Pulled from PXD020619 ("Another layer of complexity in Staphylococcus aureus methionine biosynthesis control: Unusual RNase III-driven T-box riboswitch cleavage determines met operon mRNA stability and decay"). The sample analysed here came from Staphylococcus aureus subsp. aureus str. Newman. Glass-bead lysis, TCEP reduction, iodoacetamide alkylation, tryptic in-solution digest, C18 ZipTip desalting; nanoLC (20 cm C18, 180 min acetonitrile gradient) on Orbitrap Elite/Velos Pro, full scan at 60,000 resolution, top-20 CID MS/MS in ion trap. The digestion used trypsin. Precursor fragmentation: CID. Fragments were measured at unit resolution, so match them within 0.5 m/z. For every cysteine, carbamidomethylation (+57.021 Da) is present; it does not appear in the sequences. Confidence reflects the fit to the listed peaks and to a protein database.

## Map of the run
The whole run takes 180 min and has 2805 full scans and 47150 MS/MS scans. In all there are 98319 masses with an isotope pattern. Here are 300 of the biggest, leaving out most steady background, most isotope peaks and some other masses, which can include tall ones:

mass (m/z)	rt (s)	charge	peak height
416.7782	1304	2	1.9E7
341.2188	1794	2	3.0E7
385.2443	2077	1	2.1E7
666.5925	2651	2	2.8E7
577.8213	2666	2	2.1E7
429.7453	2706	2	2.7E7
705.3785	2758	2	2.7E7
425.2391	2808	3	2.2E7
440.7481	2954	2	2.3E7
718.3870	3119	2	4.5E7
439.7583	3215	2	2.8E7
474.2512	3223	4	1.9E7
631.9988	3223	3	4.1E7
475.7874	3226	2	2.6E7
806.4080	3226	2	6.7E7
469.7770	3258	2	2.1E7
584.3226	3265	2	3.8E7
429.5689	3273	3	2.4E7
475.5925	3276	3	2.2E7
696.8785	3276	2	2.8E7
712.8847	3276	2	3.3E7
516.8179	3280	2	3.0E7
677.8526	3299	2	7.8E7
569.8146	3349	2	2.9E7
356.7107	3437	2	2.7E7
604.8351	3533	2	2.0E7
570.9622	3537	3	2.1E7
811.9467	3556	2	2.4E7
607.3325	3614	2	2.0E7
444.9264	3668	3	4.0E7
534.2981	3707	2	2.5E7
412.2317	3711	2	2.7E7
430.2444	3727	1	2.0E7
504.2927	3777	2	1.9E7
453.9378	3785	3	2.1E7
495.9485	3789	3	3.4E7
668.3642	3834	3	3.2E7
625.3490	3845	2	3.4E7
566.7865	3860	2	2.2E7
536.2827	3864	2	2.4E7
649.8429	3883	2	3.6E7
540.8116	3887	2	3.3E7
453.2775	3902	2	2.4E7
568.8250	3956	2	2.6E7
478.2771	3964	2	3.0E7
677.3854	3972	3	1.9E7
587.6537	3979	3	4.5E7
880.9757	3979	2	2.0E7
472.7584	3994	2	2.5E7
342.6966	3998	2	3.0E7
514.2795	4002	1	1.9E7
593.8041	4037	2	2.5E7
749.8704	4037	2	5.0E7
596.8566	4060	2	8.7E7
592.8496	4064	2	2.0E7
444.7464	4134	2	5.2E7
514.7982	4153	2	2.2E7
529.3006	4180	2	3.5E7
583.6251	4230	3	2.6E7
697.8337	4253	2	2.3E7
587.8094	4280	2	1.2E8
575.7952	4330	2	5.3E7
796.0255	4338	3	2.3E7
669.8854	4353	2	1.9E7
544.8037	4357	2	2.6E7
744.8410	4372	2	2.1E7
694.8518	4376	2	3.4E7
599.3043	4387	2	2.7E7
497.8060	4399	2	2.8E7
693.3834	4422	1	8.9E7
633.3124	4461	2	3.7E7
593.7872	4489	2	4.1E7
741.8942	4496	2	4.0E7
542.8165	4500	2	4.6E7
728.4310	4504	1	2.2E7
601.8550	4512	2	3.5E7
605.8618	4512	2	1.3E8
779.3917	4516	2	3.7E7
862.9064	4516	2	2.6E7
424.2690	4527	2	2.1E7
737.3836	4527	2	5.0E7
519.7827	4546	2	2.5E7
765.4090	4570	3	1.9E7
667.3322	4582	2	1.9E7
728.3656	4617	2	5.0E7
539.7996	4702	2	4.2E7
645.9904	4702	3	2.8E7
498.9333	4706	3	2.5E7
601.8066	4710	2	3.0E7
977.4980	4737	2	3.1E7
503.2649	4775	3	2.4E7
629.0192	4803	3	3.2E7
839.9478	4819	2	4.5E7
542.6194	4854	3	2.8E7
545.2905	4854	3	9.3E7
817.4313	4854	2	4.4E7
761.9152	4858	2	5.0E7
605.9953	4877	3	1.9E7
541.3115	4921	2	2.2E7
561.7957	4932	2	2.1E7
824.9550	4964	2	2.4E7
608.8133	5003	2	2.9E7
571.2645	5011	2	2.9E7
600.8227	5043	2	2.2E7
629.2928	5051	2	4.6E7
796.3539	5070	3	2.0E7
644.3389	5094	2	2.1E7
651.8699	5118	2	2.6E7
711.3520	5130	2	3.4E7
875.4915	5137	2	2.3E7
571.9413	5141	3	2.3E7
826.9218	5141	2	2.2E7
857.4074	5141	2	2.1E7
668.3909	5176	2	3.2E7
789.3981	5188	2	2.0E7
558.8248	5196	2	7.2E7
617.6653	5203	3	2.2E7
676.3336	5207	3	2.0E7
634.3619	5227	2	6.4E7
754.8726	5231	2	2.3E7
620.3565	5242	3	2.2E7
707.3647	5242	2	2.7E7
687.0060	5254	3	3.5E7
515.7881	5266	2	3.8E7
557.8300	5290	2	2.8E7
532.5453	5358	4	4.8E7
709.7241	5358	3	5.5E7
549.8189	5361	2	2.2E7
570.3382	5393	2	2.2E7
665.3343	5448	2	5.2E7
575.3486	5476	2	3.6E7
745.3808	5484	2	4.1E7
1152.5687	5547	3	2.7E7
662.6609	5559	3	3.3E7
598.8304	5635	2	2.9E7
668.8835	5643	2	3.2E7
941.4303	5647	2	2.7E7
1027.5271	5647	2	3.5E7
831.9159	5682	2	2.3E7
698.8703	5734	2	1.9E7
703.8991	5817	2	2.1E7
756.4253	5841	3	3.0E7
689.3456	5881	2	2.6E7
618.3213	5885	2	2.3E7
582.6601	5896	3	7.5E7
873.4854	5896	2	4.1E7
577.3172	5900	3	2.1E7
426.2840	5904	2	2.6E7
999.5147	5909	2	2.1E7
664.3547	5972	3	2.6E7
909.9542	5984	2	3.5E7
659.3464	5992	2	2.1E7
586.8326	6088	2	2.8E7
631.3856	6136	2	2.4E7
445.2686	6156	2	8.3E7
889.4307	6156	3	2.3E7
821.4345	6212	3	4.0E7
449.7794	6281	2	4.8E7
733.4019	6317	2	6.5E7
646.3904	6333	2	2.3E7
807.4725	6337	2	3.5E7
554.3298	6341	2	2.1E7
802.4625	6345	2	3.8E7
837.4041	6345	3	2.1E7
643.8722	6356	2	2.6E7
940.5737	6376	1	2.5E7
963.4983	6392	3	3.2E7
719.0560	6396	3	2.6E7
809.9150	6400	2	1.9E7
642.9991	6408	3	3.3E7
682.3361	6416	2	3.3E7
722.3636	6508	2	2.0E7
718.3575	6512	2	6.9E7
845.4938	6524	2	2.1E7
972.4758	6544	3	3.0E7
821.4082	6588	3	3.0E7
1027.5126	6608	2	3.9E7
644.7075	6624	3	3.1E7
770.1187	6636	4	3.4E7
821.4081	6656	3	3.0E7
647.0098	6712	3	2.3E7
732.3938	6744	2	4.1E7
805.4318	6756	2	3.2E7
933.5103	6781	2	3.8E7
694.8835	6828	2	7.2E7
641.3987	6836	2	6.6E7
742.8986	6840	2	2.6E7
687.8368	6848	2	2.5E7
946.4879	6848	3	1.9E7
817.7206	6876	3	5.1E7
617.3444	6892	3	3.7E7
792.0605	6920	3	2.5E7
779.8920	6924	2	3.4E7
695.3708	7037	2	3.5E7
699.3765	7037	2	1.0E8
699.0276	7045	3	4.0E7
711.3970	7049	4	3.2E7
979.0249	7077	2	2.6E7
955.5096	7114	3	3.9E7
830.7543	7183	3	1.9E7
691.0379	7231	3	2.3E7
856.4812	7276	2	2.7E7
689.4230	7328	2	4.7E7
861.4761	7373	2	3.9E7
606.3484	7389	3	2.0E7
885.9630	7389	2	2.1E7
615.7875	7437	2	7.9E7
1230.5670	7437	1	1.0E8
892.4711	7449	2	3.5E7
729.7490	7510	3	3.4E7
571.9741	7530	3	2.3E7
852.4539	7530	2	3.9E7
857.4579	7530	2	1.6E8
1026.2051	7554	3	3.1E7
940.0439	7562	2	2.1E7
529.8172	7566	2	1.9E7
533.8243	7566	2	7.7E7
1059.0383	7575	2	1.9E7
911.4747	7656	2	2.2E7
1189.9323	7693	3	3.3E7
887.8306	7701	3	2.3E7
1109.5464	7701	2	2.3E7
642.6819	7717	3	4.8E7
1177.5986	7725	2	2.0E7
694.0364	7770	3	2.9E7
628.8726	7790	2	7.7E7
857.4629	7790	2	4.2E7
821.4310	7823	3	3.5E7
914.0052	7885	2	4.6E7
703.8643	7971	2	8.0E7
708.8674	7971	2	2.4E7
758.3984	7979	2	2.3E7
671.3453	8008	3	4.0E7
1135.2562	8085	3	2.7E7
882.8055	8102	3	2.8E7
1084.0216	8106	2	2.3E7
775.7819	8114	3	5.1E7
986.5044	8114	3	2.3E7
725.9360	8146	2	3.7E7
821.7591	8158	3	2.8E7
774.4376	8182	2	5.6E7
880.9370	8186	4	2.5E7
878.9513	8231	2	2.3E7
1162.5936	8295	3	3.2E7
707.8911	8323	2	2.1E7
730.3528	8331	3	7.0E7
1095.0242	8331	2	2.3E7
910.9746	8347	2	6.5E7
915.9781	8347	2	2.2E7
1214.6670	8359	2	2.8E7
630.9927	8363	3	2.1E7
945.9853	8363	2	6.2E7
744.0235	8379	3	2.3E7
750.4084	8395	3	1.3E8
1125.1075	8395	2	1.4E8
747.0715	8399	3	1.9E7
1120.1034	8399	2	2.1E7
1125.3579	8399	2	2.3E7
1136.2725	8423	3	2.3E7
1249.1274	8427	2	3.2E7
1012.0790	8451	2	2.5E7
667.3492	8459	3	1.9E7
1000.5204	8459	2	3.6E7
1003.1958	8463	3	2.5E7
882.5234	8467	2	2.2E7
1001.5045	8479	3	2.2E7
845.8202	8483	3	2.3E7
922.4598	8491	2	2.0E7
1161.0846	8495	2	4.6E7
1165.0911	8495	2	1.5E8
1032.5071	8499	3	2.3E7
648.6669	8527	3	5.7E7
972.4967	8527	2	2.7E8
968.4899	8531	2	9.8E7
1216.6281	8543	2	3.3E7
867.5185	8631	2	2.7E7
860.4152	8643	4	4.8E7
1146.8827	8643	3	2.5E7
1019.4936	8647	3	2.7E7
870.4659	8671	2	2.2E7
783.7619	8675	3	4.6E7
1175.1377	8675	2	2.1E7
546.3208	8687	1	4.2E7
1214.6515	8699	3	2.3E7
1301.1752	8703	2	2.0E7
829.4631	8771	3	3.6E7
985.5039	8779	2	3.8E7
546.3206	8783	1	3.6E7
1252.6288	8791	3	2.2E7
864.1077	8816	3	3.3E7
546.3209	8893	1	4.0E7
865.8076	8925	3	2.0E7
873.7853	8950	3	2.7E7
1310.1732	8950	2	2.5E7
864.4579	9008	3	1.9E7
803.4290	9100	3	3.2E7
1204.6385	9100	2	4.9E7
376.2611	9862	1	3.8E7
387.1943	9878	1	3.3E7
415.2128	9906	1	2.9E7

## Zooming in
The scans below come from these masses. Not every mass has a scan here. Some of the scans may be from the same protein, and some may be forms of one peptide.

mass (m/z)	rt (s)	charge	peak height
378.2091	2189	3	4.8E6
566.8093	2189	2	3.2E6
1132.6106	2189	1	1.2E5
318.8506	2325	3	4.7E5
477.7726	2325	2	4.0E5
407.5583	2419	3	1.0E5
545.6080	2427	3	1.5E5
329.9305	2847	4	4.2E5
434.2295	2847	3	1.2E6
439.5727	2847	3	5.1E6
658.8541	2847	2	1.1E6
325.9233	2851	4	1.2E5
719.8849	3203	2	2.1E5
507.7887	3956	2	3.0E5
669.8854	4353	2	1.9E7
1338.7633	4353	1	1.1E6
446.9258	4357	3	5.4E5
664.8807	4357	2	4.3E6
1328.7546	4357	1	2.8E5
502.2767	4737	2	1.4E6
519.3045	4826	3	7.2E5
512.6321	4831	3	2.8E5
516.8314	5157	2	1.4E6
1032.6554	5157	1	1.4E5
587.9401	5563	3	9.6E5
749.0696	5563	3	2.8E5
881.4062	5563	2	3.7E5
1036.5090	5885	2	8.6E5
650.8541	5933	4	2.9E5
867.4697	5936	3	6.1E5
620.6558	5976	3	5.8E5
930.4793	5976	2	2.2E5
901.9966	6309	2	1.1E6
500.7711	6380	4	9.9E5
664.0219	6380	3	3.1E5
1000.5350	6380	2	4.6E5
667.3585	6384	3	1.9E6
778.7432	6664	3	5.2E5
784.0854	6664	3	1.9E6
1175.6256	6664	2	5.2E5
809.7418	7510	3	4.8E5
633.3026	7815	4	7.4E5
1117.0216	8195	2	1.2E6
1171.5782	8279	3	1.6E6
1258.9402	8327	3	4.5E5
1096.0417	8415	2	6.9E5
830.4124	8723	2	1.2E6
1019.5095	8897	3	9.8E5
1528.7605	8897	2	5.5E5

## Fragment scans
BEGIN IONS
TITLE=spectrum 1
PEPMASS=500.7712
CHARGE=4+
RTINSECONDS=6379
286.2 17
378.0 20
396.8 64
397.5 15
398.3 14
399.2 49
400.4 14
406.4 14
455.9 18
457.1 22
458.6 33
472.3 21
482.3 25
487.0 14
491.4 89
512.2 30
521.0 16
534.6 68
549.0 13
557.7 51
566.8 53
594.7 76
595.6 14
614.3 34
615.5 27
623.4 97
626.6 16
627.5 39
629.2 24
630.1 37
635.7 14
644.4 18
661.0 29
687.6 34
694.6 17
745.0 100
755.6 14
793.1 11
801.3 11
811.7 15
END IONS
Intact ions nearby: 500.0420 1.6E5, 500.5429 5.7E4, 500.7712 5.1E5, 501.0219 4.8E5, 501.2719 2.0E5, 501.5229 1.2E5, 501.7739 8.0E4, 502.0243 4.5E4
Possible peptides:
1. LHLGHAWDTTLQDIITR(+10) 0.99
Interpreted peaks:
- 745.0: b13++
- 623.4: b11++
- 534.6: b14+++
- 566.8: b10++
- 399.2: y3
- 627.5: y5
- 687.6: b12++
- 512.2: y4
- 629.2: b6
- 286.2: y2
- 755.6: y6
- 400.4: y3 13C
- 801.3: b14++

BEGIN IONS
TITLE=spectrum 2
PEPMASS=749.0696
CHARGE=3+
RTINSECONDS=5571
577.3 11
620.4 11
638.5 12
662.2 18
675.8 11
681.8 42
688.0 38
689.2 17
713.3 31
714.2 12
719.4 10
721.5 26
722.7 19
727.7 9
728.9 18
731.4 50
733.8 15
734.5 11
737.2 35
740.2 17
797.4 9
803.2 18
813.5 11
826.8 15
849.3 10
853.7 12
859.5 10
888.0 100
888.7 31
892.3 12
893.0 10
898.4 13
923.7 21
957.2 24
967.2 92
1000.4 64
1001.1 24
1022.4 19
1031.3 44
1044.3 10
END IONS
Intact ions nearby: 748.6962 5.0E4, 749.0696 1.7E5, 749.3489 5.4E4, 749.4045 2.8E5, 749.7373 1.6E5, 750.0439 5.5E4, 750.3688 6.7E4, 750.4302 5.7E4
Possible peptides:
1. ALQSAGLEVTAIRDVTPVPHNG 0.99
Interpreted peaks:
- 888.0: y17++
- 967.2: y19++
- 1031.3: y20++
- 688.0: y20+++
- 713.3: b14++
- 721.5: y7
- 923.7: y18++
- 803.2: y15++
- 638.5: y12++
- 813.5: b16++
- 620.4: y6
- 859.5: y16++

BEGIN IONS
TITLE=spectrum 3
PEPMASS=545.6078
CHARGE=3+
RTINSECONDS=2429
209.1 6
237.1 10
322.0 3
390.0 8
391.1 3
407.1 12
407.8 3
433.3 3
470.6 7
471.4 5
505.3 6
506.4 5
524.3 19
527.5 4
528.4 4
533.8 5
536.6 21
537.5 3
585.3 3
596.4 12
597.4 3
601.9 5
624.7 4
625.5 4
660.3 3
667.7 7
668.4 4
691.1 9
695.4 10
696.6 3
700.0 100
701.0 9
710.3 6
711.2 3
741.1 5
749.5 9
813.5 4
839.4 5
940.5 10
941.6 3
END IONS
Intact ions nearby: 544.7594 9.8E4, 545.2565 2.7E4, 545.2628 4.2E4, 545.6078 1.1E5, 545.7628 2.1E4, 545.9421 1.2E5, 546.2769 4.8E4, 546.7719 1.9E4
Possible peptides:
1. HVPVYVTEDM(ox)VGHK(+8) 0.98
Interpreted peaks:
- 700.0: y12++
- 596.4: b5
- 940.5: y8
- 695.4: b6
- 237.1: b2
- 691.1: y12-H2O++
- 749.5: y13++
- 710.3: y6
- 209.1: a2
- 601.9: y10++
- 839.4: y7
- 433.3: b4
- 711.2: y6 13C
- 597.4: b5 13C
- 941.6: y8 13C
- 696.6: b6 13C
- 585.3: b10-H2O++

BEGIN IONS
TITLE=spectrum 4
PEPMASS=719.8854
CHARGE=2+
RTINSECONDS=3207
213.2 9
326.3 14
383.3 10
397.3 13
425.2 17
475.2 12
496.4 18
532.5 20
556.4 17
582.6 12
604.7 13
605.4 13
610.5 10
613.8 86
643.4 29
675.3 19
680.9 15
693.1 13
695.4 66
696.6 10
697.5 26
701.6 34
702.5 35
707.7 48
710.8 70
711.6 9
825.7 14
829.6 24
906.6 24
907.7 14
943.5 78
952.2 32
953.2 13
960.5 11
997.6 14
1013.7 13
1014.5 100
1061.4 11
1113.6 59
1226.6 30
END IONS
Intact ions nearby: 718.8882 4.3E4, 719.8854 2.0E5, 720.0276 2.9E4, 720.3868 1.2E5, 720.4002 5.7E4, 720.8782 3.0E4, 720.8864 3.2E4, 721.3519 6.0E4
Possible peptides:
1. LVIVANDASDNTAK(+8) 0.99
Interpreted peaks:
- 1014.5: y10
- 613.8: y12++
- 943.5: y9
- 710.8: p-H2O++
- 1113.6: y11
- 1226.6: y12
- 643.4: y6
- 829.6: y8
- 496.4: b5
- 556.4: y5
- 997.6: y10-NH3
- 326.3: b3
- 397.3: a4
- 610.5: b6
- 213.2: b2

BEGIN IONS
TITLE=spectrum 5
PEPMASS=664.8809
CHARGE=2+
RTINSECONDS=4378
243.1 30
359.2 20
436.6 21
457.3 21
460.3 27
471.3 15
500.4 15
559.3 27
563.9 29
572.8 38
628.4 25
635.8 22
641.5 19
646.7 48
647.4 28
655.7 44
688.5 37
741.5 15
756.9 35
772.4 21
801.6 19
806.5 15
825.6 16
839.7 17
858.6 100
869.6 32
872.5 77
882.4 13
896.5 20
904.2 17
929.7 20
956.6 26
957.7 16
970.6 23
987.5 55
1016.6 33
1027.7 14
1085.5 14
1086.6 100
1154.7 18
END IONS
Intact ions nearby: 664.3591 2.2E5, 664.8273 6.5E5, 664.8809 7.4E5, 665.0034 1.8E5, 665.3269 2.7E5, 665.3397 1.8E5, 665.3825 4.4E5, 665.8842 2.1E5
Possible peptides:
1. ALQSAGLEVTAIR 0.99
Interpreted peaks:
- 858.6: y8
- 655.7: p-H2O++
- 572.8: y11++
- 688.5: y6
- 1016.6: y10
- 869.6: b9
- 563.9: y11-H2O++
- 460.3: y4
- 559.3: y5
- 970.6: b10
- 929.7: y9
- 359.2: y3
- 801.6: y7
- 641.5: b7
- 1154.7: b12
- 471.3: b5

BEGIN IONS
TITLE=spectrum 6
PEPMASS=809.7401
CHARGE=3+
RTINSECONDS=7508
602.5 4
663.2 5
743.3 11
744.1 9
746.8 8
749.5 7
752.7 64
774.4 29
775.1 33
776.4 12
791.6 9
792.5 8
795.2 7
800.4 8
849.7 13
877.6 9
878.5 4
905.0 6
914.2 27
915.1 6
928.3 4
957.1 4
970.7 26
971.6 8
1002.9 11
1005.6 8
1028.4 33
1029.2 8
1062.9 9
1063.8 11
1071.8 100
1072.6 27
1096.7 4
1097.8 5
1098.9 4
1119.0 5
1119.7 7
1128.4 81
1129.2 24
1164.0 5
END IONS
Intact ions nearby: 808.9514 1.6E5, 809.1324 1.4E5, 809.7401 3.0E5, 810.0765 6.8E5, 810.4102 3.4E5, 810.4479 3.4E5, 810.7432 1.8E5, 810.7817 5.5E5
Possible peptides:
1. TALSDIEVIHEDVQGAFYHFK(+8) 0.99
Interpreted peaks:
- 1071.8: y18++
- 1128.4: y19++
- 752.7: y19+++
- 1028.4: y17++
- 914.2: y15++
- 970.7: y16++
- 849.7: y14++
- 743.3: y12++
- 1063.8: b19++
- 877.6: y7
- 1005.6: y8
- 749.5: y5
- 602.5: y4
- 878.5: y7 13C

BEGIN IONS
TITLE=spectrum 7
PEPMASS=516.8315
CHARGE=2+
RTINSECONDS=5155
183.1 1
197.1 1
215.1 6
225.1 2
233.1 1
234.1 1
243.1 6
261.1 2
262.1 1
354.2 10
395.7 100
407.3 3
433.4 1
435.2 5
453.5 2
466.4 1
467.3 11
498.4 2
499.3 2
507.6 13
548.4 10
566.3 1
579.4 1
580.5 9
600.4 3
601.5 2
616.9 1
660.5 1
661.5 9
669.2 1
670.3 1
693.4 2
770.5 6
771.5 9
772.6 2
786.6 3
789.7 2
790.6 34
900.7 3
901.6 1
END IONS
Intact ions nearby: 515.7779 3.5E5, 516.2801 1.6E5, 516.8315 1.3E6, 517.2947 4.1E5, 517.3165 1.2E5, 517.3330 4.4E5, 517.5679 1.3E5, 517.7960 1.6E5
Possible peptides:
1. EIPILIQAK(+8) 0.99
Interpreted peaks:
- 395.7: y7++
- 790.6: y7
- 507.6: p-H2O++
- 467.3: y4
- 548.4: b5-H2O
- 354.2: y3
- 661.5: b6-H2O
- 580.5: y5
- 243.1: b2
- 215.1: a2
- 435.2: b4-H2O
- 225.1: b2-H2O
- 566.3: b5

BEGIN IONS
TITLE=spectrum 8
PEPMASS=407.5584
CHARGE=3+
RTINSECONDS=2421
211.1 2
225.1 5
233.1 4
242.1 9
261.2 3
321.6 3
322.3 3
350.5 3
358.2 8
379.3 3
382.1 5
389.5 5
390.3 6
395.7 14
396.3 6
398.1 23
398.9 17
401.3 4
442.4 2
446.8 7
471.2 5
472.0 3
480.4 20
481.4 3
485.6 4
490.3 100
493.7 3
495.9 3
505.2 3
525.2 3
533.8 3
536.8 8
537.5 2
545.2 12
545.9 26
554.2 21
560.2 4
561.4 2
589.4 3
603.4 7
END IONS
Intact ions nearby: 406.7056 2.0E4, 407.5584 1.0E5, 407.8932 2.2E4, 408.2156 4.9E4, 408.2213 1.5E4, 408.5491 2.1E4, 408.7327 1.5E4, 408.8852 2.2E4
Possible peptides:
1. LQSELDR(+10)VDK(+8) 0.99
Interpreted peaks:
- 490.3: y8++
- 554.2: y9++
- 242.1: b2
- 446.8: y7++

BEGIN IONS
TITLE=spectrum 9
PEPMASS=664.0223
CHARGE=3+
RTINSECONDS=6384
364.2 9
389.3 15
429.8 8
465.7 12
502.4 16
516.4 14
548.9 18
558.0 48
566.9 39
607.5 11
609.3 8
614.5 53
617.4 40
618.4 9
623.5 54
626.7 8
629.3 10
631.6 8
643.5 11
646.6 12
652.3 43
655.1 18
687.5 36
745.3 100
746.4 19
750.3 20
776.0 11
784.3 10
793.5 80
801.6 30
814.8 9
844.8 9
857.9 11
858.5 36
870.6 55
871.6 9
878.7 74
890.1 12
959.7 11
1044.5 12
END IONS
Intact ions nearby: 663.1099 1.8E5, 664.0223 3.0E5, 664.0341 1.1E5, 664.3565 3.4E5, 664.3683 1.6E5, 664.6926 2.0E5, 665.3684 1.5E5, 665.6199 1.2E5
Against scan 1, the neutral mass is about 10.01 Da lighter. Shared peaks include that scan's b6, b10++, b11++, b12++ and b14++. Shifted by that mass: that scan's y3 to 389.3, y4 to 502.4, y5 to 617.4.
Possible peptides:
1. LHLGHAWDTTLQDIITR 0.99
Interpreted peaks:
- 745.3: y6 or b13++
- 870.6: y15++
- 623.5: b11++
- 614.5: b11-H2O++
- 558.0: b10-H2O++
- 617.4: y5
- 566.9: b10++
- 687.5: b12++
- 858.5: y7
- 801.6: b14++
- 502.4: y4
- 389.3: y3
- 516.4: b9++
- 465.7: b8++
- 857.9: b15++
- 959.7: y8
- 629.3: b6
- 618.4: y5 13C
- 364.2: b3
- 626.7: y16+++
- 429.8: y7++

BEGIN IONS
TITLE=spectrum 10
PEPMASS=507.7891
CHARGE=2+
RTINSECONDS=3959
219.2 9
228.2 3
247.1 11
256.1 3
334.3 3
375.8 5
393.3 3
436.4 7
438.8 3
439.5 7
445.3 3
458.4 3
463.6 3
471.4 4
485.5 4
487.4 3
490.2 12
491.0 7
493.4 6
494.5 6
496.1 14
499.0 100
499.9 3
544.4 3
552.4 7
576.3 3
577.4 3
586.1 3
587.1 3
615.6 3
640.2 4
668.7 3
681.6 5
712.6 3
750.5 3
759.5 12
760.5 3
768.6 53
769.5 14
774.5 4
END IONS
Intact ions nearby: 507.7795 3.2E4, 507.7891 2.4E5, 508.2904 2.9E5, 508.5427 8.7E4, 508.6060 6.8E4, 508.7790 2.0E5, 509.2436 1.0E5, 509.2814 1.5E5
Possible peptides:
1. VFSEIGNLK(+8) 0.99
Interpreted peaks:
- 499.0: p-H2O++
- 768.6: y7
- 769.5: y7 13C
- 247.1: b2
- 219.2: a2
- 439.5: y4
- 552.4: y5
- 681.6: y6
- 576.3: b5
- 445.3: b4-H2O
- 334.3: b3
- 750.5: y7-H2O

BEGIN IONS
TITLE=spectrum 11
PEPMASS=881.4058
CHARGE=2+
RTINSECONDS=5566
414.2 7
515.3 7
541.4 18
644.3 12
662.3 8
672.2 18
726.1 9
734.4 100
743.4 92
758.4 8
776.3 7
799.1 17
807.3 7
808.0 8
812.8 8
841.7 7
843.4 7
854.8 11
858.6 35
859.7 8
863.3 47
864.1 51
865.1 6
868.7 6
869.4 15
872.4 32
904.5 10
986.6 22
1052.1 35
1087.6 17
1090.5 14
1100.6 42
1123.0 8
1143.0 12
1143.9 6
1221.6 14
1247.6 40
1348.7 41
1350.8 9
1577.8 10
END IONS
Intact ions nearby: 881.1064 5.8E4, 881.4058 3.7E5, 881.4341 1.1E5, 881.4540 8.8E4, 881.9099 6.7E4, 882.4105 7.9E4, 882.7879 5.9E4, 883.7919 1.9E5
Possible peptides:
1. FEHTFNQWMENIR(+10) 0.99
Interpreted peaks:
- 734.4: y11-H2O++
- 743.4: y11++
- 1100.6: y8
- 1348.7: y10
- 1247.6: y9
- 858.6: y6
- 872.4: p-H2O++
- 986.6: y7
- 672.2: y5
- 541.4: y4
- 799.1: y12-H2O++
- 1221.6: b9
- 1090.5: b8
- 644.3: b5-H2O
- 1577.8: b12
- 904.5: b7
- 1350.8: b10
- 758.4: b6-H2O
- 662.3: b5
- 859.7: y6 13C
- 808.0: y12++
- 776.3: b6
- 414.2: b3
- 515.3: b4

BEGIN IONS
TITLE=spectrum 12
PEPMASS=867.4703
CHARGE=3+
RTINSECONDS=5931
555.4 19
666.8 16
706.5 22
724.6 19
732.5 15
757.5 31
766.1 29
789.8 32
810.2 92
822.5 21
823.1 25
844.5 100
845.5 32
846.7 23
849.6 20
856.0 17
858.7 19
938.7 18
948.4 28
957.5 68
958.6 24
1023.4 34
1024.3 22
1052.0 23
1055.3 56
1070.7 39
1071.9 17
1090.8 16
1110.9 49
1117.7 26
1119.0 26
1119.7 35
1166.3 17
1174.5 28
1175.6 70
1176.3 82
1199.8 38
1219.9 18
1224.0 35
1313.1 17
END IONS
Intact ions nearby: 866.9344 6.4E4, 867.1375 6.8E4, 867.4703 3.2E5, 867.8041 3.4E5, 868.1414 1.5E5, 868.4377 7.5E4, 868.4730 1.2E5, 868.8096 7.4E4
Possible peptides:
1. NK(+8)LQTLSDDEK(+8)LELLSSDGMLVK(+8) 0.99
Interpreted peaks:
- 844.5: y8
- 1175.6: y21++
- 957.5: y9
- 1055.3: y19++
- 1070.7: y10
- 1199.8: y11
- 1224.0: b22++
- 1023.4: b9 or b18++
- 845.5: y8 13C
- 789.8: y14++
- 757.5: y7
- 766.1: b13++
- 948.4: y17++
- 1174.5: b21++
- 1119.0: y20++
- 1117.7: b20++
- 958.6: y9 13C
- 1052.0: b19++
- 706.5: b6
- 822.5: b14++
- 555.4: y5

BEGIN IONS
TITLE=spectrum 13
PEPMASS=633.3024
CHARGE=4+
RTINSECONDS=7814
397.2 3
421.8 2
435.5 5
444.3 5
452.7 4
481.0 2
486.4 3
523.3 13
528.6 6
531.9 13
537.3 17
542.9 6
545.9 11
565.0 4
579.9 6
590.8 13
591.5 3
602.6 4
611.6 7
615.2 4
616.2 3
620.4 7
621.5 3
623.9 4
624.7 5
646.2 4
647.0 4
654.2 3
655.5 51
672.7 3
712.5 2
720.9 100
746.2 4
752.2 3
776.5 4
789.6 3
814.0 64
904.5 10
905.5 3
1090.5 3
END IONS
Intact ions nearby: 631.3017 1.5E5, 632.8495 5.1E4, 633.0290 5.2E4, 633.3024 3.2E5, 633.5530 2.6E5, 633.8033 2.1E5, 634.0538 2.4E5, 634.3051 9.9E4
Against scan 11, this peptide measures about 768.38 Da heavier. Shared peaks include that scan's b6, b7 and b8.
Possible peptides:
1. FEHTFNQWMENIR(+10)DWTISR(+10) 0.99
Interpreted peaks:
- 720.9: y11++
- 814.0: y12++
- 655.5: y10++
- 590.8: y9++
- 545.9: b8++
- 904.5: b7
- 776.5: b6
- 905.5: b7 13C
- 1090.5: b8
- 486.4: y4

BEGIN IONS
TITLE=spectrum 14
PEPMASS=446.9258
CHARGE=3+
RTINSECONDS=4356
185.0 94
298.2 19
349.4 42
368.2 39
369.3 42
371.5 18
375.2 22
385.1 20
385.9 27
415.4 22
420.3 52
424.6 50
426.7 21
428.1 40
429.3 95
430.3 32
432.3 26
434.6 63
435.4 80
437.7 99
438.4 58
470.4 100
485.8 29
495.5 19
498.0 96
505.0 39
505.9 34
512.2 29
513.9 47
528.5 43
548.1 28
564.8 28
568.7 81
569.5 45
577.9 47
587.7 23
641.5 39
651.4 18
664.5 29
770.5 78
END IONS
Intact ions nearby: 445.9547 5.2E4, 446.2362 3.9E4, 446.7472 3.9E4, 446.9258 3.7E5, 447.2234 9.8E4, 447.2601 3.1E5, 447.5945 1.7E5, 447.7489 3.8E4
Relative to scan 5, the neutral mass is about 10.01 Da heavier. Recurring here: scan 5's b7. Shifted by that mass: scan 5's y3 to 369.3, y4 to 470.4, y5 to 569.5.
Possible peptides:
1. ALQSAGLEVTAIR(+10) 0.99
Interpreted peaks:
- 470.4: y4
- 185.0: y1 or b2
- 770.5: b8
- 577.9: y11++ or b12++
- 513.9: y10++
- 569.5: y5
- 528.5: b6
- 369.3: y3
- 641.5: b7
- 485.8: b10++
- 385.9: b8++
- 298.2: y2

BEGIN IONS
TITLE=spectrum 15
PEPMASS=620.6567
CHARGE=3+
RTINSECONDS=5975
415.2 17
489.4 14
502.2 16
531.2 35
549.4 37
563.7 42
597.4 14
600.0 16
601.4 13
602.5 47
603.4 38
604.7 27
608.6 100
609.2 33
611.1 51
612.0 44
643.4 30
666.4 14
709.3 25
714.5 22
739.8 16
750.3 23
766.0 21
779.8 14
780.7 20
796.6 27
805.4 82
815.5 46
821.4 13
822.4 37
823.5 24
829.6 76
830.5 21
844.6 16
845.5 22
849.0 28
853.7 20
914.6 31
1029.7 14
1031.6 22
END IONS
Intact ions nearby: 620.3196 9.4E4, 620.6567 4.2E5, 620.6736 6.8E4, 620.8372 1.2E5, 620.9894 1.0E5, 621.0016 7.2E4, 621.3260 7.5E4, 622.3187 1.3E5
Possible peptides:
1. YSTEK(+8)VESVWNFINK(+8) 0.99
Interpreted peaks:
- 805.4: y13++
- 829.6: y6
- 609.2: b10++
- 643.4: y5
- 849.0: y14++
- 796.6: b13++ or y13-H2O++
- 1031.6: b9
- 845.5: b7
- 830.5: y6 13C
- 853.7: b14++
- 844.6: b14-H2O++
- 666.4: b11++

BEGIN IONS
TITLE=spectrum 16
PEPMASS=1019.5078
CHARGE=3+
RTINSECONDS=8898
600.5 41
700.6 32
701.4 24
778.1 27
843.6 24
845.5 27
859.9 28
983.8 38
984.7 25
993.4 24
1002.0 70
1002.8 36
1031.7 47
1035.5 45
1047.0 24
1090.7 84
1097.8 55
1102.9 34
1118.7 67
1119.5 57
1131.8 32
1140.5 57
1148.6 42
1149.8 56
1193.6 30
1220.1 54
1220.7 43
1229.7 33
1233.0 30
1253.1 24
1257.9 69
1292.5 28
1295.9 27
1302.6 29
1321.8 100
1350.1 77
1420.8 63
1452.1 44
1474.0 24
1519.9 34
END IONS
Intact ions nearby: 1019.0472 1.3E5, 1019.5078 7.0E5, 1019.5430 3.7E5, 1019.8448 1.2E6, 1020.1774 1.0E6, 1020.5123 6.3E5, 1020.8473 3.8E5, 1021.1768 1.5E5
Possible peptides:
1. STFNNTIVTITDEFGNALSWSSAGALGFK(+8) 0.90
Interpreted peaks:
- 1090.7: y21++
- 1350.1: b26++
- 1257.9: b24++
- 1118.7: y11
- 1119.5: y11 13C
- 1140.5: y22++
- 1097.8: b20-H2O++
- 1031.7: y10
- 1452.1: b28++
- 600.5: y6
- 983.8: y19++
- 1193.6: b22++
- 1302.6: y13
- 845.5: y9
- 1474.0: y15

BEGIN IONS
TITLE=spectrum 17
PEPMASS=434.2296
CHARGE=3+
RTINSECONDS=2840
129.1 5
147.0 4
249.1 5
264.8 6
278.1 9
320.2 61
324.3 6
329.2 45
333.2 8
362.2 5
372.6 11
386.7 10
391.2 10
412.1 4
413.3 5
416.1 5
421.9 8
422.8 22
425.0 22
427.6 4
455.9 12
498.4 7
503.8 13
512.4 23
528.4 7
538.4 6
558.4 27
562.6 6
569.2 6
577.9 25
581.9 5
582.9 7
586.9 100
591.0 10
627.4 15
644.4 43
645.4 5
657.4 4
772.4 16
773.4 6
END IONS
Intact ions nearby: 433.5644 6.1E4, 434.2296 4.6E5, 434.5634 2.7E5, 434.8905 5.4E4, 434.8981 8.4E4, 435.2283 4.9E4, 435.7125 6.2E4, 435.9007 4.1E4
Possible peptides:
1. KGPFVDEHLMK 0.99
Interpreted peaks:
- 586.9: y10++
- 320.2: y5-H2O++
- 329.2: y5++
- 644.4: b6
- 558.4: y9++
- 577.9: b10++ or y10-H2O++
- 512.4: b9++
- 772.4: y6
- 627.4: b6-NH3
- 455.9: b8++
- 372.6: y9+++
- 386.7: y6++
- 391.2: y3
- 278.1: y2
- 528.4: y4
- 773.4: b7
- 264.8: y4++
- 413.3: b4-NH3
- 129.1: y1-H2O
- 645.4: b6 13C
- 147.0: y1
- 657.4: y5

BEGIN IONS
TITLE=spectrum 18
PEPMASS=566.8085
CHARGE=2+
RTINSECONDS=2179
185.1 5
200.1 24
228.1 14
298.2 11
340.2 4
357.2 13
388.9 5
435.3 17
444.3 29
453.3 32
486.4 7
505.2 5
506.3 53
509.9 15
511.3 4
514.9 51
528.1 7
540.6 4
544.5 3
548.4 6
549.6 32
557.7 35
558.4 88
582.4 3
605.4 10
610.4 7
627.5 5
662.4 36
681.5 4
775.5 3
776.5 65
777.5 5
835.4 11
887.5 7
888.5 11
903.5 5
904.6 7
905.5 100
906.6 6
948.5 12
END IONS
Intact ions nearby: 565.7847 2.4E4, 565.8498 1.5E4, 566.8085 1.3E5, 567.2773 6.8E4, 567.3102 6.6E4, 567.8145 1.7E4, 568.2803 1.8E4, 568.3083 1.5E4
Possible peptides:
1. NIENGVAHIR(+10) 0.99
Interpreted peaks:
- 905.5: y8
- 776.5: y7
- 506.3: y4
- 662.4: y6
- 557.7: p-H2O++
- 453.3: b4-H2O or y8++
- 444.3: y8-H2O++
- 200.1: a2
- 435.3: y3
- 509.9: y9++
- 228.1: b2
- 357.2: b3
- 948.5: b9
- 835.4: b8
- 888.5: y8-NH3
- 298.2: y2
- 605.4: y5
- 887.5: y8-H2O
- 610.4: b6-NH3
- 906.6: y8 13C
- 627.5: b6
- 777.5: y7 13C
- 388.9: y7++
- 185.1: y1
- 681.5: b7-NH3
- 511.3: b5-NH3
- 340.2: b3-NH3

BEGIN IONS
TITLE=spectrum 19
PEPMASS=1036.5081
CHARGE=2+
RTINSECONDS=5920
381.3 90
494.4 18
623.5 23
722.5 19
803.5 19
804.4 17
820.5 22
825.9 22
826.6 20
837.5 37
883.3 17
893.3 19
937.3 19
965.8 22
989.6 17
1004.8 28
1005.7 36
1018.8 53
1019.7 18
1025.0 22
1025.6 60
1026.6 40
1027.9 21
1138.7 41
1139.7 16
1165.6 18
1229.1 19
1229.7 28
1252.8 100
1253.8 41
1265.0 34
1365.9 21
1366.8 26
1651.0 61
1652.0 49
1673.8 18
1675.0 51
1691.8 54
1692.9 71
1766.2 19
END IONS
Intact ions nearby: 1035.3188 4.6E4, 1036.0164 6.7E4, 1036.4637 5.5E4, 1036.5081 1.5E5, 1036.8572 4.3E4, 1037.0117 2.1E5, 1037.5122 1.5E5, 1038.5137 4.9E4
Possible peptides:
1. FCNPSTLNISTDVEIPEK(+8) 0.99
Interpreted peaks:
- 1252.8: y11
- 381.3: y3
- 1651.0: y15
- 1025.6: y9
- 1691.8: b15
- 1652.0: y15 13C
- 1138.7: y10
- 1253.8: y11 13C
- 1026.6: y9 13C
- 837.5: y7
- 623.5: y5
- 825.9: y15++
- 820.5: b7
- 1365.9: y12
- 803.5: b7-NH3
- 722.5: y6
- 1673.8: b15-H2O
- 494.4: y4
- 883.3: y16++
- 1139.7: y10 13C

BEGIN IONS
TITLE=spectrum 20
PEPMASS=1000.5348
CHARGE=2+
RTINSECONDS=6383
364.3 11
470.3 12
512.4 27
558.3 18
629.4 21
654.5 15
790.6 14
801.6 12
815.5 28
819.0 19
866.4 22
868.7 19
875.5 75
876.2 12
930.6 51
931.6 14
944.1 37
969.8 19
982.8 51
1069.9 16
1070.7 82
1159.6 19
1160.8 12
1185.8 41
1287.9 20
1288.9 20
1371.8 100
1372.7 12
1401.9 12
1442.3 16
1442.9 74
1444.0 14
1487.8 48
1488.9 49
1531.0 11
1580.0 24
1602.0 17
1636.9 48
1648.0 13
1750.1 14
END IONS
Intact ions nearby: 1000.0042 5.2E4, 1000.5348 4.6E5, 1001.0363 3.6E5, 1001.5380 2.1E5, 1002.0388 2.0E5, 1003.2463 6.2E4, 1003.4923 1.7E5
Same neutral mass as scan 1, at another charge and at about the same time. Shared peaks include scan 1's b6, b14++ and y4.
Possible peptides:
1. LHLGHAWDTTLQDIITR(+10) 0.99
Interpreted peaks:
- 1371.8: y11
- 1070.7: y9
- 875.5: y15++
- 1442.9: y12
- 930.6: b8
- 1488.9: b13
- 1636.9: y14
- 1185.8: y10
- 944.1: y16++
- 815.5: b7
- 512.4: y4
- 1580.0: y13
- 629.4: b6
- 819.0: y14++
- 868.7: y7
- 969.8: y8
- 558.3: b5
- 1602.0: b14
- 931.6: b8 13C
- 1750.1: y15
- 1444.0: y12 13C
- 790.6: y13++
- 801.6: b14++
- 1372.7: y11 13C
- 364.3: b3

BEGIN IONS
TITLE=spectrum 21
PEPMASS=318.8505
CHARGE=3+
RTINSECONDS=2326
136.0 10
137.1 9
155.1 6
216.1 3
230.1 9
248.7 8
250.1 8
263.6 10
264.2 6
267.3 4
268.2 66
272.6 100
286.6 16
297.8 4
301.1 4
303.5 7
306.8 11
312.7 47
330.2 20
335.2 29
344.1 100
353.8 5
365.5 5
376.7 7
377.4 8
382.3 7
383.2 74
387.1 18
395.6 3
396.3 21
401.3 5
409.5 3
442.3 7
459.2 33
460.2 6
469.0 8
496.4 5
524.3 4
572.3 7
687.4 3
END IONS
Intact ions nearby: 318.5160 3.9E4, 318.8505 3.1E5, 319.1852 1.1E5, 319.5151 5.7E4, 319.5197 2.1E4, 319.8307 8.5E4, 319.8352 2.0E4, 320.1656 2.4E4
Possible peptides:
1. YR(+10)ELDLK(+8) 0.98
Interpreted peaks:
- 344.1: b5++
- 383.2: y3
- 268.2: y2
- 459.2: b3
- 335.2: b5-H2O++
- 396.3: y6++
- 330.2: b2
- 286.6: b4++
- 136.0: imm. Y
- 230.1: b3++
- 250.1: y2-H2O
- 248.7: y4++
- 442.3: b3-NH3
- 572.3: b4
- 460.2: b3 13C
- 155.1: y1
- 496.4: y4
- 687.4: b5

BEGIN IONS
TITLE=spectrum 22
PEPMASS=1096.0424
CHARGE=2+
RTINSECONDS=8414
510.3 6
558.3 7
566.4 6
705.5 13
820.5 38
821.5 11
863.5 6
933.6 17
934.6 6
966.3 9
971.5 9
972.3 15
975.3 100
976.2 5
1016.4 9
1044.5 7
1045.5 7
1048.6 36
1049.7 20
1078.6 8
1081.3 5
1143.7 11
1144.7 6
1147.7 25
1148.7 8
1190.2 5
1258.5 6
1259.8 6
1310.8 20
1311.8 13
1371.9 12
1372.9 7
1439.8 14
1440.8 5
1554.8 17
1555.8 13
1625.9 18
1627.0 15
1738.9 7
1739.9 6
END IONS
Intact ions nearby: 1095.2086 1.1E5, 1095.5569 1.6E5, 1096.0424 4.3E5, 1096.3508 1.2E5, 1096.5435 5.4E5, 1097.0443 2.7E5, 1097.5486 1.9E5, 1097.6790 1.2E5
Possible peptides:
1. ELPILADEYVDIDFGSGAMK(+8) 0.99
Interpreted peaks:
- 975.3: y18++
- 820.5: y8
- 1048.6: y10
- 1147.7: y11
- 1310.8: y12
- 1049.7: y10 13C
- 1625.9: y15
- 933.6: y9
- 1554.8: y14
- 1627.0: y15 13C
- 1439.8: y13
- 1311.8: y12 13C
- 1555.8: y14 13C
- 705.5: y7
- 1371.9: b12
- 821.5: y8 13C
- 1143.7: b10
- 966.3: y18-H2O++
- 1148.7: y11 13C
- 558.3: y6
- 1372.9: b12 13C
- 1044.5: b9
- 1738.9: y16
- 566.4: b5
- 1739.9: y16 13C
- 1144.7: b10 13C
- 934.6: y9 13C
- 863.5: b8-H2O
- 1440.8: y13 13C

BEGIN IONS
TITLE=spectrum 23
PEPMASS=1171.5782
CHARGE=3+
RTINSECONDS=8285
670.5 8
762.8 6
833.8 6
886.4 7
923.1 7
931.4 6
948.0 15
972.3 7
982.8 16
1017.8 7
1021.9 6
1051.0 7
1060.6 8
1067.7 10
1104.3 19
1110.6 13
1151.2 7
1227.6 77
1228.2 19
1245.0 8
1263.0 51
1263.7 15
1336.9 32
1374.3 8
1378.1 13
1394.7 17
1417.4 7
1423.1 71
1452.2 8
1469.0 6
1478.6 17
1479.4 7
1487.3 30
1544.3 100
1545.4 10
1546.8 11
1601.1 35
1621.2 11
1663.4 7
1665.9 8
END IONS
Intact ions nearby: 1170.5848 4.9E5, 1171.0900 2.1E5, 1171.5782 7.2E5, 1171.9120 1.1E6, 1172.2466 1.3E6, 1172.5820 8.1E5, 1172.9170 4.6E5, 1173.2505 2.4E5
Possible peptides:
1. GQQINEGDFAPDFTVLDNDLNQVTLADYAGK(+8)K(+8) 0.60
2. other 0.40
Interpreted peaks:
- 1227.6: y22++
- 1263.0: y23++
- 1104.3: y30-H2O+++
- 982.8: y9
- 948.0: y17++
- 1665.9: y15
- 670.5: b6
- 1060.6: b10
- 833.8: y15++

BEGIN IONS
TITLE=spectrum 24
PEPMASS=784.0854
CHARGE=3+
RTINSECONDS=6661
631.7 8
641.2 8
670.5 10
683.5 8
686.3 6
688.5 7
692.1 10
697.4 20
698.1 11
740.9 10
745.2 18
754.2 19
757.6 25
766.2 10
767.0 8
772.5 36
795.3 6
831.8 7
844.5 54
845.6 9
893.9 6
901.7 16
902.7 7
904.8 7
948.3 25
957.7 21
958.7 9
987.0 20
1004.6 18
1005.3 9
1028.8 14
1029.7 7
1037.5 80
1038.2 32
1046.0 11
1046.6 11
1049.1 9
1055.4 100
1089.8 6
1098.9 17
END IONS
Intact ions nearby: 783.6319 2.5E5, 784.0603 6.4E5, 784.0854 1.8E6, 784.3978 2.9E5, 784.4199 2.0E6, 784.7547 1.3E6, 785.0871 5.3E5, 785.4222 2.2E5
Compared with scan 12, the neutral mass is about 250.15 Da lighter. The peaks in common include scan 12's y7, y8, y9, y17++ and y19++. Shifted by that mass, divided by the ion's charge: that scan's b13++ to 641.2 (b11++ here), b14++ to 697.4 (b12++ here), b21++ to 1049.1 (b19++ here), b22++ to 1098.9 (b20++ here).
Possible peptides:
1. LQTLSDDEK(+8)LELLSSDGMLVK(+8) 0.99
Interpreted peaks:
- 1055.4: y19++
- 844.5: y8
- 757.6: y7
- 948.3: y17++
- 957.7: y9
- 697.4: b12++
- 754.2: b13++
- 1004.6: y18++
- 745.2: b13-H2O++
- 1098.9: b20++
- 670.5: y6
- 958.7: y9 13C
- 845.6: y8 13C
- 1049.1: b19++
- 641.2: b11++
- 688.5: b12-H2O++
- 904.8: y16++
- 1089.8: b20-H2O++

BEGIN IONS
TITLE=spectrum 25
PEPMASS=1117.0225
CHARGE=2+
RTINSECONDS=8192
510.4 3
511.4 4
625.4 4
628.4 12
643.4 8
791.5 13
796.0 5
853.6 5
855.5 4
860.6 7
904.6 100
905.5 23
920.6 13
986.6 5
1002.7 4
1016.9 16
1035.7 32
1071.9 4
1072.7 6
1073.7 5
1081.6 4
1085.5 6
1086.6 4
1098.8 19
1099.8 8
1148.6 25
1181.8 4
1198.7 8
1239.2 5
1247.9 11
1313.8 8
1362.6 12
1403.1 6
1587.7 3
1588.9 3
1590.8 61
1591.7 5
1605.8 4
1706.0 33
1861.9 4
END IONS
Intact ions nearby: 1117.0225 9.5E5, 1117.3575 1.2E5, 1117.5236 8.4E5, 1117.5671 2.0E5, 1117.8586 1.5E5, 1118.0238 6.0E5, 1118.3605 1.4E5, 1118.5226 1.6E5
Possible peptides:
1. SLGNGVDPMDVIDEYGADSLR(+10) 0.99
Interpreted peaks:
- 1590.8: y14
- 1706.0: y15
- 1035.7: y9
- 1148.6: y10
- 1016.9: y19++
- 920.6: y8
- 791.5: y7
- 1362.6: y12
- 628.4: y6
- 1247.9: y11
- 1313.8: b13
- 643.4: b7
- 1198.7: b12
- 1085.5: b11
- 1591.7: y14 13C
- 796.0: y14++
- 986.6: b10
- 511.4: b6-NH3
- 1861.9: y17
- 1605.8: b15
- 625.4: b7-H2O
- 1086.6: b11 13C
- 1181.8: b12-NH3
- 510.4: b6-H2O
- 1587.7: b15-H2O

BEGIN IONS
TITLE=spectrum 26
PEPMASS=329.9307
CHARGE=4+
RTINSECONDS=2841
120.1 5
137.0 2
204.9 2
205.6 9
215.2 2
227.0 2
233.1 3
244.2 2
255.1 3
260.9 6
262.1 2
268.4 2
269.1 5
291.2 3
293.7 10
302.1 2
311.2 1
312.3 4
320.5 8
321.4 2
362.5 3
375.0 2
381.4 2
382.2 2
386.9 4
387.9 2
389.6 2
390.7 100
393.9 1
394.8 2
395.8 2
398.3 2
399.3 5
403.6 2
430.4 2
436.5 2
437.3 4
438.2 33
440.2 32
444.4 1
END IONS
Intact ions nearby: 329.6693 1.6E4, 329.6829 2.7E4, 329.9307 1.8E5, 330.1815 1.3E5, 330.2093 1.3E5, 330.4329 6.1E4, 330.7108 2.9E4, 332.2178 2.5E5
Possible peptides:
1. K(+8)GPFVDEHLMK(+8) 0.99
Interpreted peaks:
- 390.7: y6++
- 438.2: b4
- 440.2: y7++
- 120.1: imm. F
- 399.3: y3
- 291.2: b3

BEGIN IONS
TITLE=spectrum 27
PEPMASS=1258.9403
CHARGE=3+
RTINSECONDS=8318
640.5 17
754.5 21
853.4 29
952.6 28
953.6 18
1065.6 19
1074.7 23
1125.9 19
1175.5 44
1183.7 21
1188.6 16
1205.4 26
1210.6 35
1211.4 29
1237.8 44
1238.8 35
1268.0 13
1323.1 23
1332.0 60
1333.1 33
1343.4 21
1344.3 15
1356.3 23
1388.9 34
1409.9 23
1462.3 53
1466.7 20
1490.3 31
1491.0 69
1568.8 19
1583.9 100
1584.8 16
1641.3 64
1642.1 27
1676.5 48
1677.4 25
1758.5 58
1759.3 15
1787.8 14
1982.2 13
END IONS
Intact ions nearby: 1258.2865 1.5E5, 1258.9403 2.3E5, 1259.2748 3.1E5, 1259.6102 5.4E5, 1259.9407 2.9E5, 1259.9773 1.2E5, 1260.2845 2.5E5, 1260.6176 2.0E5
Possible peptides:
1. YPYADGEGFIEIATTR(+10)PETMLGDTAIVVNPNDER(+10) 0.90
Interpreted peaks:
- 1641.3: y30++
- 1332.0: y24++
- 1676.5: y31++
- 1175.5: y21++
- 1237.8: y11
- 1210.6: y22++
- 1238.8: y11 13C
- 1490.3: y27++
- 853.4: y7 or b8
- 952.6: y8
- 1409.9: y13
- 1183.7: b21++
- 754.5: y6
- 1065.6: y9
- 953.6: y8 13C
- 640.5: y5

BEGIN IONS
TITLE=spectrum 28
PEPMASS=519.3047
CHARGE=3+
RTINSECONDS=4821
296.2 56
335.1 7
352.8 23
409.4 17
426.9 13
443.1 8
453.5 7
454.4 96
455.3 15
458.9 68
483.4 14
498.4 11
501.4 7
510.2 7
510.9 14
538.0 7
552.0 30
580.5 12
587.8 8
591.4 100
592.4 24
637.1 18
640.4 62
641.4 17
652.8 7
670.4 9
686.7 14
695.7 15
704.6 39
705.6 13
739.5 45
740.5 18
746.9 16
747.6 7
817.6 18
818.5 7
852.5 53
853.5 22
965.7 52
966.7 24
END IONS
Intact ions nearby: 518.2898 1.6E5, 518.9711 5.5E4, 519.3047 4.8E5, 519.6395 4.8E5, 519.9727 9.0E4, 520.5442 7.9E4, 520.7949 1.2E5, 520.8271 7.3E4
Possible peptides:
1. R(+10)PFNDVLLHGLVR(+10) 0.99
Interpreted peaks:
- 591.4: y5
- 454.4: y4
- 458.9: y8++
- 640.4: b5
- 296.2: y5++
- 852.5: b7
- 965.7: b8
- 739.5: b6
- 704.6: y6
- 552.0: b9++
- 592.4: y5 13C
- 966.7: b8 13C
- 352.8: y6++
- 853.5: b7 13C
- 740.5: b6 13C
- 637.1: b11++
- 817.6: y7
- 641.4: b5 13C
- 409.4: y7++
- 455.3: y4 13C
- 695.7: y12++
- 483.4: b8++
- 686.7: b12++ or y12-H2O++
- 705.6: y6 13C
- 426.9: b7++
- 580.5: b10++
- 818.5: y7 13C

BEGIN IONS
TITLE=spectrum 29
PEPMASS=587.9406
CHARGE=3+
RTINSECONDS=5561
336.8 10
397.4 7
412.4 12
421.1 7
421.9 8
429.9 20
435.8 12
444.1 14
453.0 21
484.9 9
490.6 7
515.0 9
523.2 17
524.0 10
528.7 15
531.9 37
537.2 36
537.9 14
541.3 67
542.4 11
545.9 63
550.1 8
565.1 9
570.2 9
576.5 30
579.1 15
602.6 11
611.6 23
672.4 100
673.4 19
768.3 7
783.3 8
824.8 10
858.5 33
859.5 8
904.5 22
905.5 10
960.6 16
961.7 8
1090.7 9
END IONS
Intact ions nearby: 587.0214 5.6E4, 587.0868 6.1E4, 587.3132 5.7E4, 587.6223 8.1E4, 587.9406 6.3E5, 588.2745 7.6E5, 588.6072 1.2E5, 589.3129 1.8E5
The same neutral mass as scan 11, in a different charge state and at about the same time. Shared peaks include that scan's b7, b8, y4, y5 and y6.
Possible peptides:
1. FEHTFNQWMENIR(+10) 0.85
2. other 0.15
Interpreted peaks:
- 672.4: y5
- 541.3: y4
- 545.9: b8++
- 858.5: y6
- 611.6: b9++
- 904.5: b7
- 453.0: b7++
- 429.9: y6++
- 673.4: y5 13C
- 412.4: y3
- 542.4: y4 13C
- 905.5: b7 13C
- 336.8: y5++
- 1090.7: b8
- 484.9: y7-H2O++
- 859.5: y6 13C

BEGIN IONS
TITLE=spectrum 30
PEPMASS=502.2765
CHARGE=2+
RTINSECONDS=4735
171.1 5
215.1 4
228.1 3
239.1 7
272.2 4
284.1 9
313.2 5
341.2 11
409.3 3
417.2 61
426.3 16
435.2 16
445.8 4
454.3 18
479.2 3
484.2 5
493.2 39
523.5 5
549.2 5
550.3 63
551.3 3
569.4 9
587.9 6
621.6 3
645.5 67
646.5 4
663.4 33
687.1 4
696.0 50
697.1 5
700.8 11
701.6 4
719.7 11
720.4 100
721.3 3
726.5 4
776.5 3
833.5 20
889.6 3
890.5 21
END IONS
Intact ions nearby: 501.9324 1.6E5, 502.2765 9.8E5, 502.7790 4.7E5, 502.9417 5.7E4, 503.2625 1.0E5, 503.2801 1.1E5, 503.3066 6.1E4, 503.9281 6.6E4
Possible peptides:
1. LGLGLDYSR(+10) 0.99
Interpreted peaks:
- 720.4: y6
- 550.3: y4
- 417.2: y7++ or y3-H2O
- 493.2: p-H2O++
- 663.4: y5
- 890.5: y8
- 833.5: y7
- 454.3: b5
- 435.2: y3
- 426.3: a5
- 341.2: b4
- 284.1: b3
- 569.4: b6
- 313.2: a4
- 171.1: b2
- 272.2: y2
- 445.8: y8++
- 721.3: y6 13C

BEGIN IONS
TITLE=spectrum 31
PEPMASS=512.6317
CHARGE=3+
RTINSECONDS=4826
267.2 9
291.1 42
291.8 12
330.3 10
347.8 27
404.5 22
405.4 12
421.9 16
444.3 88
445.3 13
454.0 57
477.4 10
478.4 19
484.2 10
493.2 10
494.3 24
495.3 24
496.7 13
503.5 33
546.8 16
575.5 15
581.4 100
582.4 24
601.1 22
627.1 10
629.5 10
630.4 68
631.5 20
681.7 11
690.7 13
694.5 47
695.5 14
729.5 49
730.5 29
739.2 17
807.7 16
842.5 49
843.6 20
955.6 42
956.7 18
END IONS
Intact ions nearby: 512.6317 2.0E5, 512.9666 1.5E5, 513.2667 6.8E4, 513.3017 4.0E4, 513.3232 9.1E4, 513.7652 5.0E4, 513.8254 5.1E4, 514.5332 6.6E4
Possible peptides:
1. RPFNDVLLHGLVR 0.99
Interpreted peaks:
- 581.4: y5
- 444.3: y4
- 630.4: b5
- 454.0: y8++
- 842.5: b7
- 729.5: b6
- 694.5: y6
- 955.6: b8
- 730.5: b6 13C
- 347.8: y6++
- 582.4: y5 13C
- 404.5: y7++
- 843.6: b7 13C
- 631.5: b5 13C
- 478.4: b8++
- 956.7: b8 13C
- 546.8: b9++
- 807.7: y7
- 421.9: b7++ or b11+++
- 575.5: b10++
- 695.5: y6 13C
- 445.3: y4 13C
- 690.7: y12++
- 681.7: b12++ or y12-H2O++

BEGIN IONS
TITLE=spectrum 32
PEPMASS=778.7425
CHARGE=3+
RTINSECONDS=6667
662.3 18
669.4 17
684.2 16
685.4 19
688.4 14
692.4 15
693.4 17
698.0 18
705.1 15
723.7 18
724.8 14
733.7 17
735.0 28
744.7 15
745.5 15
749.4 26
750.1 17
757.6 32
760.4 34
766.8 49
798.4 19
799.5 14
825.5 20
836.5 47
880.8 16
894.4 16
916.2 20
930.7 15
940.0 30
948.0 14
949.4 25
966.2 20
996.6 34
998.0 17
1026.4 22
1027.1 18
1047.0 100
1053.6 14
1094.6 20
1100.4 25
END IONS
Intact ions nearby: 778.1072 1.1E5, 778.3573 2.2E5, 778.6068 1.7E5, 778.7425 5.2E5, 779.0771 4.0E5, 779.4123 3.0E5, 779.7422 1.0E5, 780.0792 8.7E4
Compared with scan 24, the neutral mass is about 16.03 Da lighter. Moved by the same mass, divided by the ion's charge: scan 24's y17++ to 940.0, y18++ to 996.6, y19++ to 1047.0.
Possible peptides:
1. LQTLSDDEKLELLSSDGMLVK 0.90
Interpreted peaks:
- 1047.0: y19++
- 836.5: y8
- 996.6: y18++
- 940.0: y17++
- 749.4: y7
- 949.4: y9
- 1094.6: b20++
- 662.3: y6
- 693.4: b12++
- 750.1: b13++
- 894.4: b16++

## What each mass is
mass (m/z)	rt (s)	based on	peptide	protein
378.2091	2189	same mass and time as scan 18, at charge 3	NIENGVAHIR(+10)	rpsK
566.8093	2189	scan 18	NIENGVAHIR(+10)	rpsK
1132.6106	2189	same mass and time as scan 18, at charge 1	NIENGVAHIR(+10)	rpsK
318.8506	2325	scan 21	YR(+10)ELDLK(+8)	Uncharacterized protein (A0A0H3KF92)
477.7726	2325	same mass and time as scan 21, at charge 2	YR(+10)ELDLK(+8)	Uncharacterized protein (A0A0H3KF92)
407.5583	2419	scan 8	LQSELDR(+10)VDK(+8)	valS
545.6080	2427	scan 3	HVPVYVTEDM(ox)VGHK(+8)	rpsS
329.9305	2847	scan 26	K(+8)GPFVDEHLMK(+8)	rpsS
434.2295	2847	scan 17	KGPFVDEHLMK	rpsS
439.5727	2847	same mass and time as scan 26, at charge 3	K(+8)GPFVDEHLMK(+8)	rpsS
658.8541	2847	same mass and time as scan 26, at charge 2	K(+8)GPFVDEHLMK(+8)	rpsS
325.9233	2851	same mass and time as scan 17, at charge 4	KGPFVDEHLMK	rpsS
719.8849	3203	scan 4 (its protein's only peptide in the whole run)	LVIVANDASDNTAK(+8)	rpl7AE (rests on one peptide)
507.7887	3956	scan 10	VFSEIGNLK(+8)	miaB
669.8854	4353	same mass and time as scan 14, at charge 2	ALQSAGLEVTAIR(+10)	rpsK
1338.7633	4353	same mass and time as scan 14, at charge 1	ALQSAGLEVTAIR(+10)	rpsK
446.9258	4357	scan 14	ALQSAGLEVTAIR(+10)	rpsK
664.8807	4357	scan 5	ALQSAGLEVTAIR	rpsK
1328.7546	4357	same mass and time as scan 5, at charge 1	ALQSAGLEVTAIR	rpsK
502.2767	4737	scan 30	LGLGLDYSR(+10)	valS
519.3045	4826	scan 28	R(+10)PFNDVLLHGLVR(+10)	valS
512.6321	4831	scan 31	RPFNDVLLHGLVR	valS
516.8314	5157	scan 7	EIPILIQAK(+8)	valS
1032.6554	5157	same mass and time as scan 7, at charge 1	EIPILIQAK(+8)	valS
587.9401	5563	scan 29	FEHTFNQWMENIR(+10)	valS
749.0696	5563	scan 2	ALQSAGLEVTAIRDVTPVPHNG	rpsK
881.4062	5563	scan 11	FEHTFNQWMENIR(+10)	valS
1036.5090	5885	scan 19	FCNPSTLNISTDVEIPEK(+8)	valS
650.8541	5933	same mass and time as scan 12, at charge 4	NK(+8)LQTLSDDEK(+8)LELLSSDGMLVK(+8)	Uncharacterized protein (A0A0H3KF92)
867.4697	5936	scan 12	NK(+8)LQTLSDDEK(+8)LELLSSDGMLVK(+8)	Uncharacterized protein (A0A0H3KF92)
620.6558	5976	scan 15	YSTEK(+8)VESVWNFINK(+8)	valS
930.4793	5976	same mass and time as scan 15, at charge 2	YSTEK(+8)VESVWNFINK(+8)	valS
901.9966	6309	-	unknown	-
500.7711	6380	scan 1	LHLGHAWDTTLQDIITR(+10)	valS
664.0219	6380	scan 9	LHLGHAWDTTLQDIITR	valS
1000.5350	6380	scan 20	LHLGHAWDTTLQDIITR(+10)	valS
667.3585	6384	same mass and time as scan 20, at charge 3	LHLGHAWDTTLQDIITR(+10)	valS
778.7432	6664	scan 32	LQTLSDDEKLELLSSDGMLVK	Uncharacterized protein (A0A0H3KF92)
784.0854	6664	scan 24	LQTLSDDEK(+8)LELLSSDGMLVK(+8)	Uncharacterized protein (A0A0H3KF92)
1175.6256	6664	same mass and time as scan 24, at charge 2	LQTLSDDEK(+8)LELLSSDGMLVK(+8)	Uncharacterized protein (A0A0H3KF92)
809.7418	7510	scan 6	TALSDIEVIHEDVQGAFYHFK(+8)	valS
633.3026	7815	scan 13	FEHTFNQWMENIR(+10)DWTISR(+10)	valS
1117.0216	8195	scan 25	SLGNGVDPMDVIDEYGADSLR(+10)	valS
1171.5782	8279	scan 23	GQQINEGDFAPDFTVLDNDLNQVTLADYAGK(+8)K(+8) (uncertain)	tpx, if the peptide is right
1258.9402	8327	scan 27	YPYADGEGFIEIATTR(+10)PETMLGDTAIVVNPNDER(+10)	valS
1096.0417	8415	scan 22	ELPILADEYVDIDFGSGAMK(+8)	valS
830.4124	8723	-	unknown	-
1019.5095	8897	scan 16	STFNNTIVTITDEFGNALSWSSAGALGFK(+8)	rpsK
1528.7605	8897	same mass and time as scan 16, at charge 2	STFNNTIVTITDEFGNALSWSSAGALGFK(+8)	rpsK

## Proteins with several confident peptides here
- Scans 1, 6, 7, 8, 9, 11, 13, 15, 19, 20, 22, 25, 27, 28, 29, 30 and 31: 13 peptides of Valine--tRNA ligase (valS, A6QHJ8). These scans cover residues 50-66, 133-141, 182-236, 253-272, 387-405, 502-514, 524-544, 559-573, 747-755, 773-790 and 825-834 of its 876 residues.
- Scans 2, 5, 14, 16 and 18: 4 peptides of Small ribosomal subunit protein uS11 (rpsK, A6QJ67). These scans cover residues 15-53 and 99-120 of its 129 residues.
- Scans 3, 17 and 26: 2 peptides of Small ribosomal subunit protein uS19 (rpsS, A6QJ88). These scans cover residues 7-17 and 57-70 of its 92 residues.
- Scans 12, 21, 24 and 32: 3 peptides of Uncharacterized protein (NWMN_0775, A0A0H3KF92). These scans cover residues 64-93 of its 118 residues.